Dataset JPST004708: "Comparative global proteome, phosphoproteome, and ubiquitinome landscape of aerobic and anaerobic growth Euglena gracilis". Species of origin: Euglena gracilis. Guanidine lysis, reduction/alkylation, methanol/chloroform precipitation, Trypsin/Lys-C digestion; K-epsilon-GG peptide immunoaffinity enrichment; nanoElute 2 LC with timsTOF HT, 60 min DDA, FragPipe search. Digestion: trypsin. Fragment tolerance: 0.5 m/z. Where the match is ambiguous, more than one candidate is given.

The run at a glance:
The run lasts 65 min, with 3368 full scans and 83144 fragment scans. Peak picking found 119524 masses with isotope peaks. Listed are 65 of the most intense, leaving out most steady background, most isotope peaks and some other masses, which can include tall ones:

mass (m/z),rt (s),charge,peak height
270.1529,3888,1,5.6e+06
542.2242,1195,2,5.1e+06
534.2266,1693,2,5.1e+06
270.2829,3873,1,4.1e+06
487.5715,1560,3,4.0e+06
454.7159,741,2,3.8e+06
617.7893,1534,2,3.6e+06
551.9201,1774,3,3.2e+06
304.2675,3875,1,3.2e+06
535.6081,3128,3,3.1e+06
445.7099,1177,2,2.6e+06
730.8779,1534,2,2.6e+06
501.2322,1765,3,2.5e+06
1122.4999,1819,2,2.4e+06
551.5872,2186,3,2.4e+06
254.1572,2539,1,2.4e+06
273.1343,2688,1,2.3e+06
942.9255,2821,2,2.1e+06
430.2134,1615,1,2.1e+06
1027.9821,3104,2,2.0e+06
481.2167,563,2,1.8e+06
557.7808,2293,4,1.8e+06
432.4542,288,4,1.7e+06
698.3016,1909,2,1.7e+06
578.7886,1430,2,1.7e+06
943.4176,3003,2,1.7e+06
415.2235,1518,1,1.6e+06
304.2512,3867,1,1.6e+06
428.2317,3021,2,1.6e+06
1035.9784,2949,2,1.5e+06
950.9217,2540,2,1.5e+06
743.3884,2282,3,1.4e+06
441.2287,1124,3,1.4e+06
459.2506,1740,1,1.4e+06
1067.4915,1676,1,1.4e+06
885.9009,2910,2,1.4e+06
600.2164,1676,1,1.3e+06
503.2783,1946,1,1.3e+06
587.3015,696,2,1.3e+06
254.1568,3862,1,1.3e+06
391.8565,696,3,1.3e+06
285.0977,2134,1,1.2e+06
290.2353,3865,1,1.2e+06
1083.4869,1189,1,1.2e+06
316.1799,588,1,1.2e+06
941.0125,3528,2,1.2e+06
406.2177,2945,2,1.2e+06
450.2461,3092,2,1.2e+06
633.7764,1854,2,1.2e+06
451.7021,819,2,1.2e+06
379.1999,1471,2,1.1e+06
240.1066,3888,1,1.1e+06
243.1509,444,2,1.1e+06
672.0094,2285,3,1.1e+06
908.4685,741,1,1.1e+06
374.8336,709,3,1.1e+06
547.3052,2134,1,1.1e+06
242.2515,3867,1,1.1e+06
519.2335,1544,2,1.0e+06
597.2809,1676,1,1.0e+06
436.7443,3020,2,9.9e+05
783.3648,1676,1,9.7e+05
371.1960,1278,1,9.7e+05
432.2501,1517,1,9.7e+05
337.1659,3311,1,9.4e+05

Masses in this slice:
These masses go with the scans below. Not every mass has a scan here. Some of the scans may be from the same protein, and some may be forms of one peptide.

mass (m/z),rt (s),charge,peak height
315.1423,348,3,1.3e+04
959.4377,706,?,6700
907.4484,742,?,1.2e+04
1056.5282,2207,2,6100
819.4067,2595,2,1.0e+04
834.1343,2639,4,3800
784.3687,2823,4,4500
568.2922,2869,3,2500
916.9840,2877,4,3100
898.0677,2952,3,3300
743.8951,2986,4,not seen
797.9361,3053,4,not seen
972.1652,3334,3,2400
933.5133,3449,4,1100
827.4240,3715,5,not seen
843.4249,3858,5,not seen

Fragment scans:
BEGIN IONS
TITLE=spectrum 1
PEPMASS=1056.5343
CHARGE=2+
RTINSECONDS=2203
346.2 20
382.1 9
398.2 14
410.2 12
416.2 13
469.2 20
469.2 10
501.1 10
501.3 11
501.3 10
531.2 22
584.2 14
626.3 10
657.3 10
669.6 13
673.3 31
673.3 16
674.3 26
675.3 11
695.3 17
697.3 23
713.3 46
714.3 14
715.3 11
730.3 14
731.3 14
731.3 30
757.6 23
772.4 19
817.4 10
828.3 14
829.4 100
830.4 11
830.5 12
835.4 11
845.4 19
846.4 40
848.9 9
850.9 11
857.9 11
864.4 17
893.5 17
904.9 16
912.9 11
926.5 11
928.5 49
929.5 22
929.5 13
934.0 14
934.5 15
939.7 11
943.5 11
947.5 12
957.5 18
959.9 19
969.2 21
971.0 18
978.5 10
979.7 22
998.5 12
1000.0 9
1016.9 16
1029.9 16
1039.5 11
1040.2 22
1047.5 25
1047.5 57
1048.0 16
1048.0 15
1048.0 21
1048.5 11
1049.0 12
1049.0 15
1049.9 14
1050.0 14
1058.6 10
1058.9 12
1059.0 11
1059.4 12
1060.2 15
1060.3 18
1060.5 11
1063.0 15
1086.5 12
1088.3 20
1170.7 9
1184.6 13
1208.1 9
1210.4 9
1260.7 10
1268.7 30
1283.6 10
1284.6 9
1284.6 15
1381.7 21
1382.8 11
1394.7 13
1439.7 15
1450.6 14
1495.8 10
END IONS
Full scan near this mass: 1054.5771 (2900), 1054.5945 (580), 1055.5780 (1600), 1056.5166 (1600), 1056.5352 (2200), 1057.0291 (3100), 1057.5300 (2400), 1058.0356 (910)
Call: SSALGDSINPNQVGVGDNVIR (99%)
From: Ubiquinol-cytochrome-c reductase complex core protein 2, mitochondrial (P43265, Euglena gracilis)
What each peak is: 829.4 y8, 1047.5 precursor-H2O++, 928.5 y9, 713.3 b8-H2O, 673.3 y6, 731.3 b8, 531.2 b6, 929.5 y9 M+1, 1381.7 y13, 772.4 y7, 845.4 b9, 1439.7 b15, 398.2 b5-H2O, 714.3 b8-H2O M+1, 828.3 b9-NH3, 934.0 y18++, 1184.6 b12, 416.2 b5, 501.3 y4, 830.4 y8 M+1, 1382.8 y13 M+1, 817.4 a9, 1283.6 b13, 848.9 y16++, 1170.7 y11, 1284.6 b13 M+1

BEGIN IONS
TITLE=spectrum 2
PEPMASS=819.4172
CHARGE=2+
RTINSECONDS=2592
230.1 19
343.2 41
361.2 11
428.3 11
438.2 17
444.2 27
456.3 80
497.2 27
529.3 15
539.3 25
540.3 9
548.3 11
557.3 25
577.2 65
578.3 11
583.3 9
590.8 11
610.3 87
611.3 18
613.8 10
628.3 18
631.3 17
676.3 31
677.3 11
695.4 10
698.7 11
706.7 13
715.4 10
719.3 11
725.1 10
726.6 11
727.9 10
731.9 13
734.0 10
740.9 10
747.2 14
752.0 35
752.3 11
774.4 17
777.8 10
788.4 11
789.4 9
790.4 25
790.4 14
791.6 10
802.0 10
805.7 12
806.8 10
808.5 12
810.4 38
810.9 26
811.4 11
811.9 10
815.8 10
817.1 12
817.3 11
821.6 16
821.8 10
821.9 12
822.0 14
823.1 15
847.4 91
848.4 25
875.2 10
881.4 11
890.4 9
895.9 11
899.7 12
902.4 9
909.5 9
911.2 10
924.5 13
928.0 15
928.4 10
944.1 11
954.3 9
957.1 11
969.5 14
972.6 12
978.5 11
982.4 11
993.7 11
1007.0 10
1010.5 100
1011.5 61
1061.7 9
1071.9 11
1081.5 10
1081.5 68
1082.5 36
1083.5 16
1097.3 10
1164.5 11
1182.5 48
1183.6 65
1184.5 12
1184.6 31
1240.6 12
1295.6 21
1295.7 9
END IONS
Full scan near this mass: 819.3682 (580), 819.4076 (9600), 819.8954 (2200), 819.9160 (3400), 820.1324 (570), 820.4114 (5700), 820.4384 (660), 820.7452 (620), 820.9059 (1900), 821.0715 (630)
Call: SAALLTAYGNVESWR (99%)
From: Ubiquinol-cytochrome-c reductase complex core protein 2, mitochondrial (P43265, Euglena gracilis)
What each peak is: 1010.5 y8, 847.4 y7, 610.3 b7-H2O, 456.3 b5, 1081.5 y9, 577.2 y4, 1011.5 y8 M+1, 1182.5 y10, 343.2 b4, 810.4 precursor-H2O++, 1082.5 y9 M+1, 676.3 y5, 539.3 b6-H2O, 790.4 y6, 557.3 b6, 1295.6 y11, 230.1 b3, 611.3 b7-H2O M+1, 628.3 b7, 438.2 b5-H2O, 529.3 a6, 361.2 y2, 428.3 a5, 578.3 y4 M+1, 1164.5 y10-H2O, 677.3 y5 M+1, 540.3 b6-H2O M+1

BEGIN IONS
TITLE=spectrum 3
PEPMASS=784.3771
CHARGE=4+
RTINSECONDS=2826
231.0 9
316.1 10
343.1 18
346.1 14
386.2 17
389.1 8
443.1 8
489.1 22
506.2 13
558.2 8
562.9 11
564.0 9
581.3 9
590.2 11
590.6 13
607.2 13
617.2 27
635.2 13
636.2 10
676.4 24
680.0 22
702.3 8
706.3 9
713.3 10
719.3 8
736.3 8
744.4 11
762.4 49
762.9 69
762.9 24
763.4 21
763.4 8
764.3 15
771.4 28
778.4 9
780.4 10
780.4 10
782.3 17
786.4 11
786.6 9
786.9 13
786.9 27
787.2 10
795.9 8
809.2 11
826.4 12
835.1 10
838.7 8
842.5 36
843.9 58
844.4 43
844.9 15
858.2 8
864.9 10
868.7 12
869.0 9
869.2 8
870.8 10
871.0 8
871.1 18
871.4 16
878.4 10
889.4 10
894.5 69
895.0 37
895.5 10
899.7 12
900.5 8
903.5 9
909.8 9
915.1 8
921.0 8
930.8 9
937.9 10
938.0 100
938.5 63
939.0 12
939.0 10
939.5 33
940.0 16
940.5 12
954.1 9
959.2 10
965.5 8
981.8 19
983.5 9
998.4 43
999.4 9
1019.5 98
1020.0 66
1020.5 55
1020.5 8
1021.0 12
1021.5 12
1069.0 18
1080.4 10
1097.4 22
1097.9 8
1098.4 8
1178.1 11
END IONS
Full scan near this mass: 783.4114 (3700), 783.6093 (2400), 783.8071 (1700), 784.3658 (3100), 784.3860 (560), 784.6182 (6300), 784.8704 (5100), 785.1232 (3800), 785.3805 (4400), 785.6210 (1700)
Call: EFDDQFTDVYSTYTAYAFKAPGRSNLK (99%)
From: Ubiquinol-cytochrome-c reductase complex core protein 2, mitochondrial (P43265, Euglena gracilis)
What each peak is: 938.0 y17++, 1019.5 y18++, 762.9 y14++, 894.5 y16++, 843.9 y15++, 998.4 b8, 842.5 y8, 771.4 y7, 617.2 b5-H2O, 1097.4 b9, 489.1 b4-H2O, 1069.0 y19++, 782.3 b6, 635.2 b5, 607.2 a5, 1080.4 b9-NH3, 999.4 b8 M+1, 443.1 y4-H2O

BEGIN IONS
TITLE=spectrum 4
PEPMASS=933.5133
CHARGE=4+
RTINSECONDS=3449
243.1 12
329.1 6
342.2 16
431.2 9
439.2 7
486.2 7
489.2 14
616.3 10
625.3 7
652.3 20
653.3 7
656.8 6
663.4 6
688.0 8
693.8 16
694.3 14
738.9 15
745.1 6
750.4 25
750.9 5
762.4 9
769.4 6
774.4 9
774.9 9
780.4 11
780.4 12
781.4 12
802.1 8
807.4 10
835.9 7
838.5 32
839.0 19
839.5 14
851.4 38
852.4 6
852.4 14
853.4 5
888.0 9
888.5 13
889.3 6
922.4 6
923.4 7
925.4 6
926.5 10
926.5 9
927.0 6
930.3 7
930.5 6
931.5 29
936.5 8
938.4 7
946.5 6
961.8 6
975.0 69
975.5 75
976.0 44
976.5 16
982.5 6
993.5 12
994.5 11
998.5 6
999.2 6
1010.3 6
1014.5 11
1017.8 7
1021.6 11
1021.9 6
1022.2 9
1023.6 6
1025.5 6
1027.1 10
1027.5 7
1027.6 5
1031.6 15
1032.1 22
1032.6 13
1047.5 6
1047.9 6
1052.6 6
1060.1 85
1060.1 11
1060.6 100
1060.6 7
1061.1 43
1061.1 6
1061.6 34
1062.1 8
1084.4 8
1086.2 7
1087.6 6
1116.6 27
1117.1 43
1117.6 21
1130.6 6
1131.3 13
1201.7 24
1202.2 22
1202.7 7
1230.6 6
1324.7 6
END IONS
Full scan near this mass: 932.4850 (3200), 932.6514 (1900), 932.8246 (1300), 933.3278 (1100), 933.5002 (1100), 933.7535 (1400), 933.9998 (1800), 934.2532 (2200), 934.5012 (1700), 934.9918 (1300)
Call: LEVFYQAYDTVGLIGLSSVQASNAQLKAFKAALSK (99%)
From: Ubiquinol-cytochrome-c reductase complex core protein 2, mitochondrial (P43265, Euglena gracilis)
What each peak is: 1060.6 y21++, 975.5 y19++, 1117.1 y22++, 851.4 b7, 838.5 y16++, 931.5 y18++, 1201.7 y24++, 1032.1 y20++, 652.3 b5, 342.2 b3, 738.9 y14++ or y22-H2O+++, 489.2 y5 or b4, 888.5 y17++, 243.1 b2, 780.4 b6, 1014.5 b8, 926.5 b17-H2O++, 762.4 b6-H2O, 774.4 y15++, 653.3 b5 M+1, 946.5 y9-NH3, 1230.6 b10, 329.1 y3-H2O, 852.4 b7 M+1

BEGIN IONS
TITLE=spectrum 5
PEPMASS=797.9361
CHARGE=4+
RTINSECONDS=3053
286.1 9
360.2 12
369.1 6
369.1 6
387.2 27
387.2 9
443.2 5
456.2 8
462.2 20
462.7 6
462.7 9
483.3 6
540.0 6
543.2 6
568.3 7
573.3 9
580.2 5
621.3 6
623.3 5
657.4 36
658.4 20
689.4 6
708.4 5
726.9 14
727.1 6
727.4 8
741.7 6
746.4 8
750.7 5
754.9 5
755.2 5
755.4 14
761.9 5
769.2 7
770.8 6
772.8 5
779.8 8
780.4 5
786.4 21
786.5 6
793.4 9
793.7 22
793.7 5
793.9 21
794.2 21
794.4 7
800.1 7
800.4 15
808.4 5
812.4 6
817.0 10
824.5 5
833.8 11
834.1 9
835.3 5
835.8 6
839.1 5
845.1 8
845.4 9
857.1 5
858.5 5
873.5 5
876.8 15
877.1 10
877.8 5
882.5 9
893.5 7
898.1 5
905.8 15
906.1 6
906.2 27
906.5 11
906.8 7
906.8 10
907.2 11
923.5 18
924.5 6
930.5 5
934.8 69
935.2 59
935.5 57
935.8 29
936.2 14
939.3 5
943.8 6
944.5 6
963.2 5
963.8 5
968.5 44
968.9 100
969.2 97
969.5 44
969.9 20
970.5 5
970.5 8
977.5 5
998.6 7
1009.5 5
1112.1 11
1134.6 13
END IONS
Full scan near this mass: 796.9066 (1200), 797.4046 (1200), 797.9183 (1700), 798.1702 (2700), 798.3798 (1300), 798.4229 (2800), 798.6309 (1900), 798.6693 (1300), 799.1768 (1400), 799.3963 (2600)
Call: DGLTSSEYITKTFLQKAGIIVHEPTVVNK (99%)
From: Ubiquinol-cytochrome-c reductase complex core protein 2, mitochondrial (P43265, Euglena gracilis)
What each peak is: 968.9 y26+++, 934.8 y25+++, 657.4 y6, 387.2 b4, 793.7 precursor-H2O++++, 786.4 y7, 462.2 y8++, 658.4 y6 M+1, 923.5 y8, 360.2 y3, 1112.1 y20++, 817.0 y15++, 877.1 y23+++ or b24+++, 906.8 b16++, 286.1 b3, 834.1 b15-H2O++ or y22+++, 845.1 b23+++, 456.2 b5-H2O, 369.1 b4-H2O, 924.5 y8 M+1, 873.5 y16++

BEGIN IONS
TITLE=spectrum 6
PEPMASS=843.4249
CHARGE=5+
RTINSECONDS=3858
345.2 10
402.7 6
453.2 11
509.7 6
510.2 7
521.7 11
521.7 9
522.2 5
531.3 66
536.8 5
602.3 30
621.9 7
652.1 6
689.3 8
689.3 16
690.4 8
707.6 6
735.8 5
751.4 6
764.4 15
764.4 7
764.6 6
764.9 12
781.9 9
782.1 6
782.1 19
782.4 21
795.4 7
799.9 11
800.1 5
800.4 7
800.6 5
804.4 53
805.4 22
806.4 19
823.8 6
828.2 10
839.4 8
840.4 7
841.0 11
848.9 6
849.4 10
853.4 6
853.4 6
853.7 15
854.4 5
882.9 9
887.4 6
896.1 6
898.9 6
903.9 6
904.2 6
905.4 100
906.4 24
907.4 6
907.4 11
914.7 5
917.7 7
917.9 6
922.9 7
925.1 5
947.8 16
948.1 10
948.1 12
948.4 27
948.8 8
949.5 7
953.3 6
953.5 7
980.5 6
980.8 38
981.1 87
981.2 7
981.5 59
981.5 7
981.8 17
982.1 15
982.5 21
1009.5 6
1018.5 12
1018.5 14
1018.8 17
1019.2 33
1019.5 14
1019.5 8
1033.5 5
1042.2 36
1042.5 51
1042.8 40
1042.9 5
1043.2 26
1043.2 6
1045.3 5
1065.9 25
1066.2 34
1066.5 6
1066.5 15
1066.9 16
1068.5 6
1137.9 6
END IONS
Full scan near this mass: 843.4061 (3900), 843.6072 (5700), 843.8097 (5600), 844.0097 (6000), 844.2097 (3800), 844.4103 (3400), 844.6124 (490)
Call: LFDRWDAHYGFGNIAVIATNIEHEAVLAAITDSAWVAR (90%)
From: Ubiquinol-cytochrome-c reductase complex core protein 2, mitochondrial (P43265, Euglena gracilis)
What each peak is: 905.4 y8, 981.1 b26+++, 531.3 y4, 804.4 y7, 1042.5 b28+++, 1066.2 b29+++ or b19-NH3++, 602.3 y5, 906.4 y8 M+1, 1018.8 b27+++, 689.3 y6, 1018.5 y9, 948.1 b25+++, 453.2 y8++ or b7++, 345.2 y3, 1033.5 y19++

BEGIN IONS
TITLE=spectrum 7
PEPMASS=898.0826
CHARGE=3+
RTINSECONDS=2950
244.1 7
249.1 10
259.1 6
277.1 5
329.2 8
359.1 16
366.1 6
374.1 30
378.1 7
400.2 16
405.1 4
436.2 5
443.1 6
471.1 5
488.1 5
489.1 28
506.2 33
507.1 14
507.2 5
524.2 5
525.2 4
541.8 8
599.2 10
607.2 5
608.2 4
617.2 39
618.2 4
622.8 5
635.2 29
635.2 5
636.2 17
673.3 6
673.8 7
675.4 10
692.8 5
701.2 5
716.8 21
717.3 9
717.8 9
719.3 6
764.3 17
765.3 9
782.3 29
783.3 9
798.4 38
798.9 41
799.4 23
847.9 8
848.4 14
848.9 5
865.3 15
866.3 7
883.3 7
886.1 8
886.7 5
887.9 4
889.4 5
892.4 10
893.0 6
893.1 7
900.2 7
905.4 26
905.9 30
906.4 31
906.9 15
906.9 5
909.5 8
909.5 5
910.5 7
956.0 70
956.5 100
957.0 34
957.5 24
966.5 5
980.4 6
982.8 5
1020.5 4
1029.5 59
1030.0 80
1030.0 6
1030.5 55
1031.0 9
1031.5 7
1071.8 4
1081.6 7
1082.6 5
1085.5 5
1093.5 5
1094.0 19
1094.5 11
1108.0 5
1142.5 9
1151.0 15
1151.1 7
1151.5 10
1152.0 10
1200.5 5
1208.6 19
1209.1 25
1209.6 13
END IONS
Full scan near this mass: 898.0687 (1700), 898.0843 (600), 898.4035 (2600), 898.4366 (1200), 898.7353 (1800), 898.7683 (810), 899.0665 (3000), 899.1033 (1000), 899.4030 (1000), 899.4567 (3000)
Compared with scan 3, the neutral mass is about 442.25 Da lighter. The peaks in common include that scan's b5 and b6. Moved by the same mass, divided by the ion's charge: scan 3's y7 to 329.2 (y3 here), y8 to 400.2 (y4 here), y15++ to 622.8 (y11++ here), y16++ to 673.3 (y12++ here), y17++ to 716.8 (y13++ here).
Call: EFDDQFTDVYSTYTAYAFKAPGR (99%)
From: Ubiquinol-cytochrome-c reductase complex core protein 2, mitochondrial (P43265, Euglena gracilis)
What each peak is: 956.5 y17++, 1030.0 y18++, 798.9 y14++, 617.2 b5-H2O, 905.9 y16++, 374.1 b3-H2O or y7++, 782.3 b6, 635.2 b5, 489.1 b4-H2O, 716.8 y13++, 1208.6 y21++, 1094.0 y19++, 764.3 b6-H2O, 400.2 y4, 865.3 b7-H2O, 1151.0 y20++, 675.4 y6, 249.1 a2, 783.3 b6 M+1, 765.3 b6-H2O M+1, 329.2 y3, 847.9 y15++ or b14-H2O++, 909.5 y8, 883.3 b7, 1081.6 y10, 259.1 b2-H2O, 673.3 y12++, 277.1 b2, 622.8 y11++, 1082.6 y10 M+1

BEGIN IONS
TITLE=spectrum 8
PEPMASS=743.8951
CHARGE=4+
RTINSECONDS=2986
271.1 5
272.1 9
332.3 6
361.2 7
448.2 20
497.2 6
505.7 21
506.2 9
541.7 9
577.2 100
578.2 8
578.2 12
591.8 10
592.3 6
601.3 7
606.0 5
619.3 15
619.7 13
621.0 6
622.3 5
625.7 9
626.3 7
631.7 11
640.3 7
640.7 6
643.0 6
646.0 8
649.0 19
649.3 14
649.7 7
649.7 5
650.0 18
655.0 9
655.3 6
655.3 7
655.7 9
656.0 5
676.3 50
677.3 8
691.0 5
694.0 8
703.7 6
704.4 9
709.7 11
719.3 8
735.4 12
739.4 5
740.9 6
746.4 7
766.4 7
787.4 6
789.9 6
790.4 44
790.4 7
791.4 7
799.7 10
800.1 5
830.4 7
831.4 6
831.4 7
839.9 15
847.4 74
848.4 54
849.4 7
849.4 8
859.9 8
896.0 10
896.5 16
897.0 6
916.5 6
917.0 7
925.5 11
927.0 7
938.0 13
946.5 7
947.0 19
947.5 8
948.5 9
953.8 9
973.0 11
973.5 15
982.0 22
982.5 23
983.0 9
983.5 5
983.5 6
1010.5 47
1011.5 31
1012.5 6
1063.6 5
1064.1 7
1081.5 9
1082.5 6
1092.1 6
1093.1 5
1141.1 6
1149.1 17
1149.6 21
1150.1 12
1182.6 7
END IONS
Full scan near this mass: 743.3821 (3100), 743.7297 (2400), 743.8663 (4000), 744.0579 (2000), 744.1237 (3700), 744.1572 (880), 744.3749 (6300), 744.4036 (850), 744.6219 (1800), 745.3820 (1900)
Against scan 2, the neutral mass is about 1334.73 Da heavier. Recurring here: that scan's y2, y4, y5, y6, y7, y8, y9 and y10.
Call: IGTLSEADLAVHKSAALLTAYGNVESWR (99%)
From: Ubiquinol-cytochrome-c reductase complex core protein 2, mitochondrial (P43265, Euglena gracilis)
What each peak is: 577.2 y4, 847.4 y7, 676.3 y5, 1010.5 y8, 790.4 y6, 1011.5 y8 M+1, 982.5 b20++, 1149.6 b23++, 505.7 y8++, 448.2 y3, 947.0 b19++, 896.5 b18++, 839.9 b17++, 973.0 b20-H2O++, 631.7 b19+++, 709.7 b21+++, 799.7 b24+++, 1081.5 y9, 272.1 b3, 677.3 y5 M+1, 578.2 y4 M+1, 1182.6 y10, 361.2 y2, 601.3 b6, 1092.1 b22++, 1082.5 y9 M+1, 787.4 b8

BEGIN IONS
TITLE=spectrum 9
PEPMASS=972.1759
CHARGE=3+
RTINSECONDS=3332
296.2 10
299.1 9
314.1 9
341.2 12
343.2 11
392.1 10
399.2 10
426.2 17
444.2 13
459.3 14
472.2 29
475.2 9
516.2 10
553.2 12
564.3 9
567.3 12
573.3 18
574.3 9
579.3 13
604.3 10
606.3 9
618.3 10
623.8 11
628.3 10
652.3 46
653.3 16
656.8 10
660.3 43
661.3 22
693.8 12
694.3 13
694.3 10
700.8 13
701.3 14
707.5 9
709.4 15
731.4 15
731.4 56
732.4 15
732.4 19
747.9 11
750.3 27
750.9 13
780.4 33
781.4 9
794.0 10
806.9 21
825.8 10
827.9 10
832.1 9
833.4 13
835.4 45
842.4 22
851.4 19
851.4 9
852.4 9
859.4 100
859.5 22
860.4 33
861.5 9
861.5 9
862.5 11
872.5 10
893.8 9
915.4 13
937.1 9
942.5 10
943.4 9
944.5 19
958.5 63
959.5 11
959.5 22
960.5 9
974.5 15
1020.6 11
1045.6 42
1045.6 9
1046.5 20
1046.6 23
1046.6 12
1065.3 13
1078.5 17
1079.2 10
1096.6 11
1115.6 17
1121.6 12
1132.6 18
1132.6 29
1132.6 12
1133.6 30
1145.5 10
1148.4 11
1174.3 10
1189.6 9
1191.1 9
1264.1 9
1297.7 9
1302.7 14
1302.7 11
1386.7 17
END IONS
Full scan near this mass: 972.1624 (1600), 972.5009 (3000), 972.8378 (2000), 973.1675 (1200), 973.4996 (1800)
Relative to scan 4, the neutral mass is about 816.52 Da lighter. The peaks in common include that scan's b5, b6 and b7.
Call: LEVFYQAYDTVGLIGLSSVQASNAQLK (99%)
From: Ubiquinol-cytochrome-c reductase complex core protein 2, mitochondrial (P43265, Euglena gracilis)
What each peak is: 859.4 y8, 958.5 y9, 731.4 y7, 652.3 b5, 835.4 b15++, 660.3 y6, 1045.6 y10, 780.4 b6, 1132.6 y11, 750.3 b13++, 661.3 y6 M+1, 842.4 y8-NH3, 806.9 b14++, 851.4 b7, 573.3 y5, 1115.6 y11-NH3, 1386.7 b12, 653.3 b5 M+1, 732.4 y7 M+1, 1302.7 y13, 459.3 y4, 833.4 b7-H2O, 959.5 y9 M+1, 1264.1 b24++, 781.4 b6 M+1

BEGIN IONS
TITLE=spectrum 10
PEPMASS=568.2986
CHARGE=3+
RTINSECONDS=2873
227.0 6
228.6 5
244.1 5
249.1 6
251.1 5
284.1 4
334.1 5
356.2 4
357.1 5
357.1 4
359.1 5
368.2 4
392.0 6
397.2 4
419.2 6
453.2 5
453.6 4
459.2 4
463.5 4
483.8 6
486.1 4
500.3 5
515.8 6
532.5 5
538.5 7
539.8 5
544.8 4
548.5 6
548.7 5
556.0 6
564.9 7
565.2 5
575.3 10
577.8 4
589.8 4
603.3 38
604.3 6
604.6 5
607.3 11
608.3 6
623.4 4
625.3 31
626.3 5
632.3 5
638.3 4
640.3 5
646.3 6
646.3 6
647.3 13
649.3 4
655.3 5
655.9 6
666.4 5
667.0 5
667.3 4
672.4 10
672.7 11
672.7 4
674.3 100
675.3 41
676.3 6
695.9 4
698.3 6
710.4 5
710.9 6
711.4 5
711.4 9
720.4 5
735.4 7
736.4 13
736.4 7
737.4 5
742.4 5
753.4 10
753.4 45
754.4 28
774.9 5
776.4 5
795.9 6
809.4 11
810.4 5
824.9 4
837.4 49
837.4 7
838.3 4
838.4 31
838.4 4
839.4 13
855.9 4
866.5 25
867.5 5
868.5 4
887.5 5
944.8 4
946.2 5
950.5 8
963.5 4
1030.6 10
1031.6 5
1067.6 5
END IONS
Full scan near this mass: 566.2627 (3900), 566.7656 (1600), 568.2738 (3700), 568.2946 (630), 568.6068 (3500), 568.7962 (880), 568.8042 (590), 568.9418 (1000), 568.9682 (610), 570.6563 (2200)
Call: RDSPFAYLQDILHK (99%)
From: Ubiquinol-cytochrome-c reductase complex core protein 2, mitochondrial (P43265, Euglena gracilis)
What each peak is: 674.3 b6, 837.4 b7, 753.4 y6, 675.3 b6 M+1, 603.3 b5, 625.3 y5, 754.4 y6 M+1, 866.5 y7, 736.4 y6-NH3, 607.3 y5-H2O, 672.7 y11++, 809.4 a7, 575.3 a5, 950.5 b8, 735.4 y6-H2O, 604.3 b5 M+1, 359.1 b3, 867.5 y7 M+1, 626.3 y5 M+1, 284.1 y2, 397.2 y3

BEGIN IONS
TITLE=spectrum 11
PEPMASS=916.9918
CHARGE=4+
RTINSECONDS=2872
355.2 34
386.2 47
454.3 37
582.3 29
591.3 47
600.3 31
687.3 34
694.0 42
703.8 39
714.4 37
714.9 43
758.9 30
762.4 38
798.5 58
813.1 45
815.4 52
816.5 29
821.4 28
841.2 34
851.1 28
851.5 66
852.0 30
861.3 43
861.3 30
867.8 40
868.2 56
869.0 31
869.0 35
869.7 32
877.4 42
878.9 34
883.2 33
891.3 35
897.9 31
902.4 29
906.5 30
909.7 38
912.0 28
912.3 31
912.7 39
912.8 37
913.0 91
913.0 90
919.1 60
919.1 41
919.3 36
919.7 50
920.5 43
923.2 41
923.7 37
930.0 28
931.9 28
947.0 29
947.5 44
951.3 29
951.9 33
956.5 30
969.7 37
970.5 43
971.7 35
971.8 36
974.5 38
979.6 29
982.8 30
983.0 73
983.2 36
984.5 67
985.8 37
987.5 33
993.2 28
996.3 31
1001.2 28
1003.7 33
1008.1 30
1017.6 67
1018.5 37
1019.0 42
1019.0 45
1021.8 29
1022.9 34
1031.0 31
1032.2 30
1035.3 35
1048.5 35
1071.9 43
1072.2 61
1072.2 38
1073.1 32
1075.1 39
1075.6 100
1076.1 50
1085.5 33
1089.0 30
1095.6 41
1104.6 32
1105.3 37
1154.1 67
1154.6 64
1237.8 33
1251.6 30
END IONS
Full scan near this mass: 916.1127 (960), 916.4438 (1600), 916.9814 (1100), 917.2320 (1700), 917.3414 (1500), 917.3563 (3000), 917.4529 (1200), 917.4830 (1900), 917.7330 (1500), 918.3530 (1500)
Call: AGIIVHEPTVVNKSAIAFTVEGFRDTLAQPAVADK (90%)
From: Ubiquinol-cytochrome-c reductase complex core protein 2, mitochondrial (P43265, Euglena gracilis)
What each peak is: 983.0 y18++, 1154.1 y22++, 1017.6 b10, 591.3 b6, 1075.1 y20++, 909.7 y17++, 454.3 b5, 355.2 b4, 600.3 y6, 1089.0 b21++, 956.5 b27+++, 582.3 y6-H2O, 851.1 b17++

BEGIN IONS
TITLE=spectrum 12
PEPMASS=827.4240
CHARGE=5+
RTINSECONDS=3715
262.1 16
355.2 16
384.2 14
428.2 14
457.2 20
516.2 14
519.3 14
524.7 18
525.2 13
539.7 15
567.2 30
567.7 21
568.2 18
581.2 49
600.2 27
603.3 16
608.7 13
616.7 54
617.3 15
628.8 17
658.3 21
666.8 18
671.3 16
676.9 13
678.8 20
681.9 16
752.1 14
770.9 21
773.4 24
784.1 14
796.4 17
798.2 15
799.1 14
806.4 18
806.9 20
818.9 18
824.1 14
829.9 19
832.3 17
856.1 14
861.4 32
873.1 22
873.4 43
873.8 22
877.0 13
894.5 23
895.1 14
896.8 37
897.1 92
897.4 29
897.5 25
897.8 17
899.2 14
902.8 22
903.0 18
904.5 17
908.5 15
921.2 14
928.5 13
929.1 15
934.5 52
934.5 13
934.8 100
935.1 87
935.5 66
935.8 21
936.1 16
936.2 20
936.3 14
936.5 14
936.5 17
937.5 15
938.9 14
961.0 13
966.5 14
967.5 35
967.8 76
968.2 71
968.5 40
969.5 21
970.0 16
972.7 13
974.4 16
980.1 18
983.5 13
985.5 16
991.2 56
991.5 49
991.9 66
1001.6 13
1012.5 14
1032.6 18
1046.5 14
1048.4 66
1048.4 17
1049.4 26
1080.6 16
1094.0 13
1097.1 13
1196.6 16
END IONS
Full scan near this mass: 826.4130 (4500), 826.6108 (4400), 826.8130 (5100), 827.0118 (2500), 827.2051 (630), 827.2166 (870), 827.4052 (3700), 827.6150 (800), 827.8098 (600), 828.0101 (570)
Call: WDAHYGFGNIAVIATNIEHEAVLAAITDSAWVARAHN(deam)K (75%)
From: Ubiquinol-cytochrome-c reductase complex core protein 2, mitochondrial (P43265, Euglena gracilis), if the peptide is right
What each peak is: 935.1 y26+++, 968.2 y27+++, 991.9 y28+++, 1048.4 b9, 616.7 b11++, 934.5 b8, 581.2 b10++, 796.4 y7, 262.1 y2, 355.2 b3-H2O, 824.1 precursor-H2O^5, 1012.5 y19++

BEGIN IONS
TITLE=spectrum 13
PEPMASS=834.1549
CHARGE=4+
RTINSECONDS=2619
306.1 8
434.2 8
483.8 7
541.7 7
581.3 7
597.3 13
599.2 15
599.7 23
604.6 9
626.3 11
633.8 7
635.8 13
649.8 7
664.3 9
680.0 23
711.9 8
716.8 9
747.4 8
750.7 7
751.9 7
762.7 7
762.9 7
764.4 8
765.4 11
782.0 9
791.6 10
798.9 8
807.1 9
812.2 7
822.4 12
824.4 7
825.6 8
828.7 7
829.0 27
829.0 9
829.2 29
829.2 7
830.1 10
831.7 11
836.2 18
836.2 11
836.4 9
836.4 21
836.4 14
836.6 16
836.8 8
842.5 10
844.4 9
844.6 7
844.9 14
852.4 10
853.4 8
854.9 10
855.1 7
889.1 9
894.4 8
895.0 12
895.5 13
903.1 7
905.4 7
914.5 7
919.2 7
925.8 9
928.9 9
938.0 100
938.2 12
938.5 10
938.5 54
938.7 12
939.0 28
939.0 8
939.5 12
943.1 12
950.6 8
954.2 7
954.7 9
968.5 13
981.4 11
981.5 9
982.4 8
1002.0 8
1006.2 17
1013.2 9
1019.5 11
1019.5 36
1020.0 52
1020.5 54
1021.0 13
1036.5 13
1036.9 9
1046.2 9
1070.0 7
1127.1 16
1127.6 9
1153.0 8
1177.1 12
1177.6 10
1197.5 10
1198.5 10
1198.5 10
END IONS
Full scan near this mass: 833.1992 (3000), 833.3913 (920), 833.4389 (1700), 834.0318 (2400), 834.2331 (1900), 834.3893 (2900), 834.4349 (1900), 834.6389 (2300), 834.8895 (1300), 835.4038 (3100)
Against scan 3, this peptide measures about 199.11 Da heavier. Shared peaks include scan 3's y8, y14++, y16++ and y17++. Moved by the same mass: that scan's b6 to 981.4 (b8 here), b8 to 1197.5 (b10 here).
Call: AKEFDDQFTDVYSTYTAYAFKAPGRSNLK (90%)
From: Ubiquinol-cytochrome-c reductase complex core protein 2, mitochondrial (P43265, Euglena gracilis)
What each peak is: 938.0 y17++, 1020.0 y18++, 599.2 b10++ or y5-H2O, 1177.1 y21++, 981.4 b8, 1197.5 b10, 1198.5 b10 M+1, 842.5 y8, 894.4 y16++, 711.9 y13++, 762.7 y14++, 541.7 b9++

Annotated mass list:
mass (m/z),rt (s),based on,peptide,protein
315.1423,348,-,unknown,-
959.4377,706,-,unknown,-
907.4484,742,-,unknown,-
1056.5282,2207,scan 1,SSALGDSINPNQVGVGDNVIR,"Ubiquinol-cytochrome-c reductase complex core protein 2, mitochondrial (P43265)"
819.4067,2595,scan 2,SAALLTAYGNVESWR,"Ubiquinol-cytochrome-c reductase complex core protein 2, mitochondrial (P43265)"
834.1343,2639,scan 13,AKEFDDQFTDVYSTYTAYAFKAPGRSNLK,"Ubiquinol-cytochrome-c reductase complex core protein 2, mitochondrial (P43265)"
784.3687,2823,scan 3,EFDDQFTDVYSTYTAYAFKAPGRSNLK,"Ubiquinol-cytochrome-c reductase complex core protein 2, mitochondrial (P43265)"
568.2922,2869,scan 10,RDSPFAYLQDILHK,"Ubiquinol-cytochrome-c reductase complex core protein 2, mitochondrial (P43265)"
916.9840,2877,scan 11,AGIIVHEPTVVNKSAIAFTVEGFRDTLAQPAVADK,"Ubiquinol-cytochrome-c reductase complex core protein 2, mitochondrial (P43265)"
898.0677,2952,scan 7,EFDDQFTDVYSTYTAYAFKAPGR,"Ubiquinol-cytochrome-c reductase complex core protein 2, mitochondrial (P43265)"
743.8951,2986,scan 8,IGTLSEADLAVHKSAALLTAYGNVESWR,"Ubiquinol-cytochrome-c reductase complex core protein 2, mitochondrial (P43265)"
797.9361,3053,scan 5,DGLTSSEYITKTFLQKAGIIVHEPTVVNK,"Ubiquinol-cytochrome-c reductase complex core protein 2, mitochondrial (P43265)"
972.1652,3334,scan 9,LEVFYQAYDTVGLIGLSSVQASNAQLK,"Ubiquinol-cytochrome-c reductase complex core protein 2, mitochondrial (P43265)"
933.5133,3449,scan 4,LEVFYQAYDTVGLIGLSSVQASNAQLKAFKAALSK,"Ubiquinol-cytochrome-c reductase complex core protein 2, mitochondrial (P43265)"
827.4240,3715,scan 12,WDAHYGFGNIAVIATNIEHEAVLAAITDSAWVARAHN(deam)K (uncertain),"Ubiquinol-cytochrome-c reductase complex core protein 2, mitochondrial (P43265), if the peptide is right"
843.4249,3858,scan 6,LFDRWDAHYGFGNIAVIATNIEHEAVLAAITDSAWVAR,"Ubiquinol-cytochrome-c reductase complex core protein 2, mitochondrial (P43265)"

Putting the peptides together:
- Scans 1, 2, 3, 4, 5, 6, 7, 8, 9, 10, 11 and 13: 12 peptides of Ubiquinol-cytochrome-c reductase complex core protein 2, mitochondrial (P43265, Euglena gracilis). These scans cover residues 18-38, 106-156, 187-200, 227-264, 291-319 and 348-410 of its 474 residues. Scan 12 may belong here too.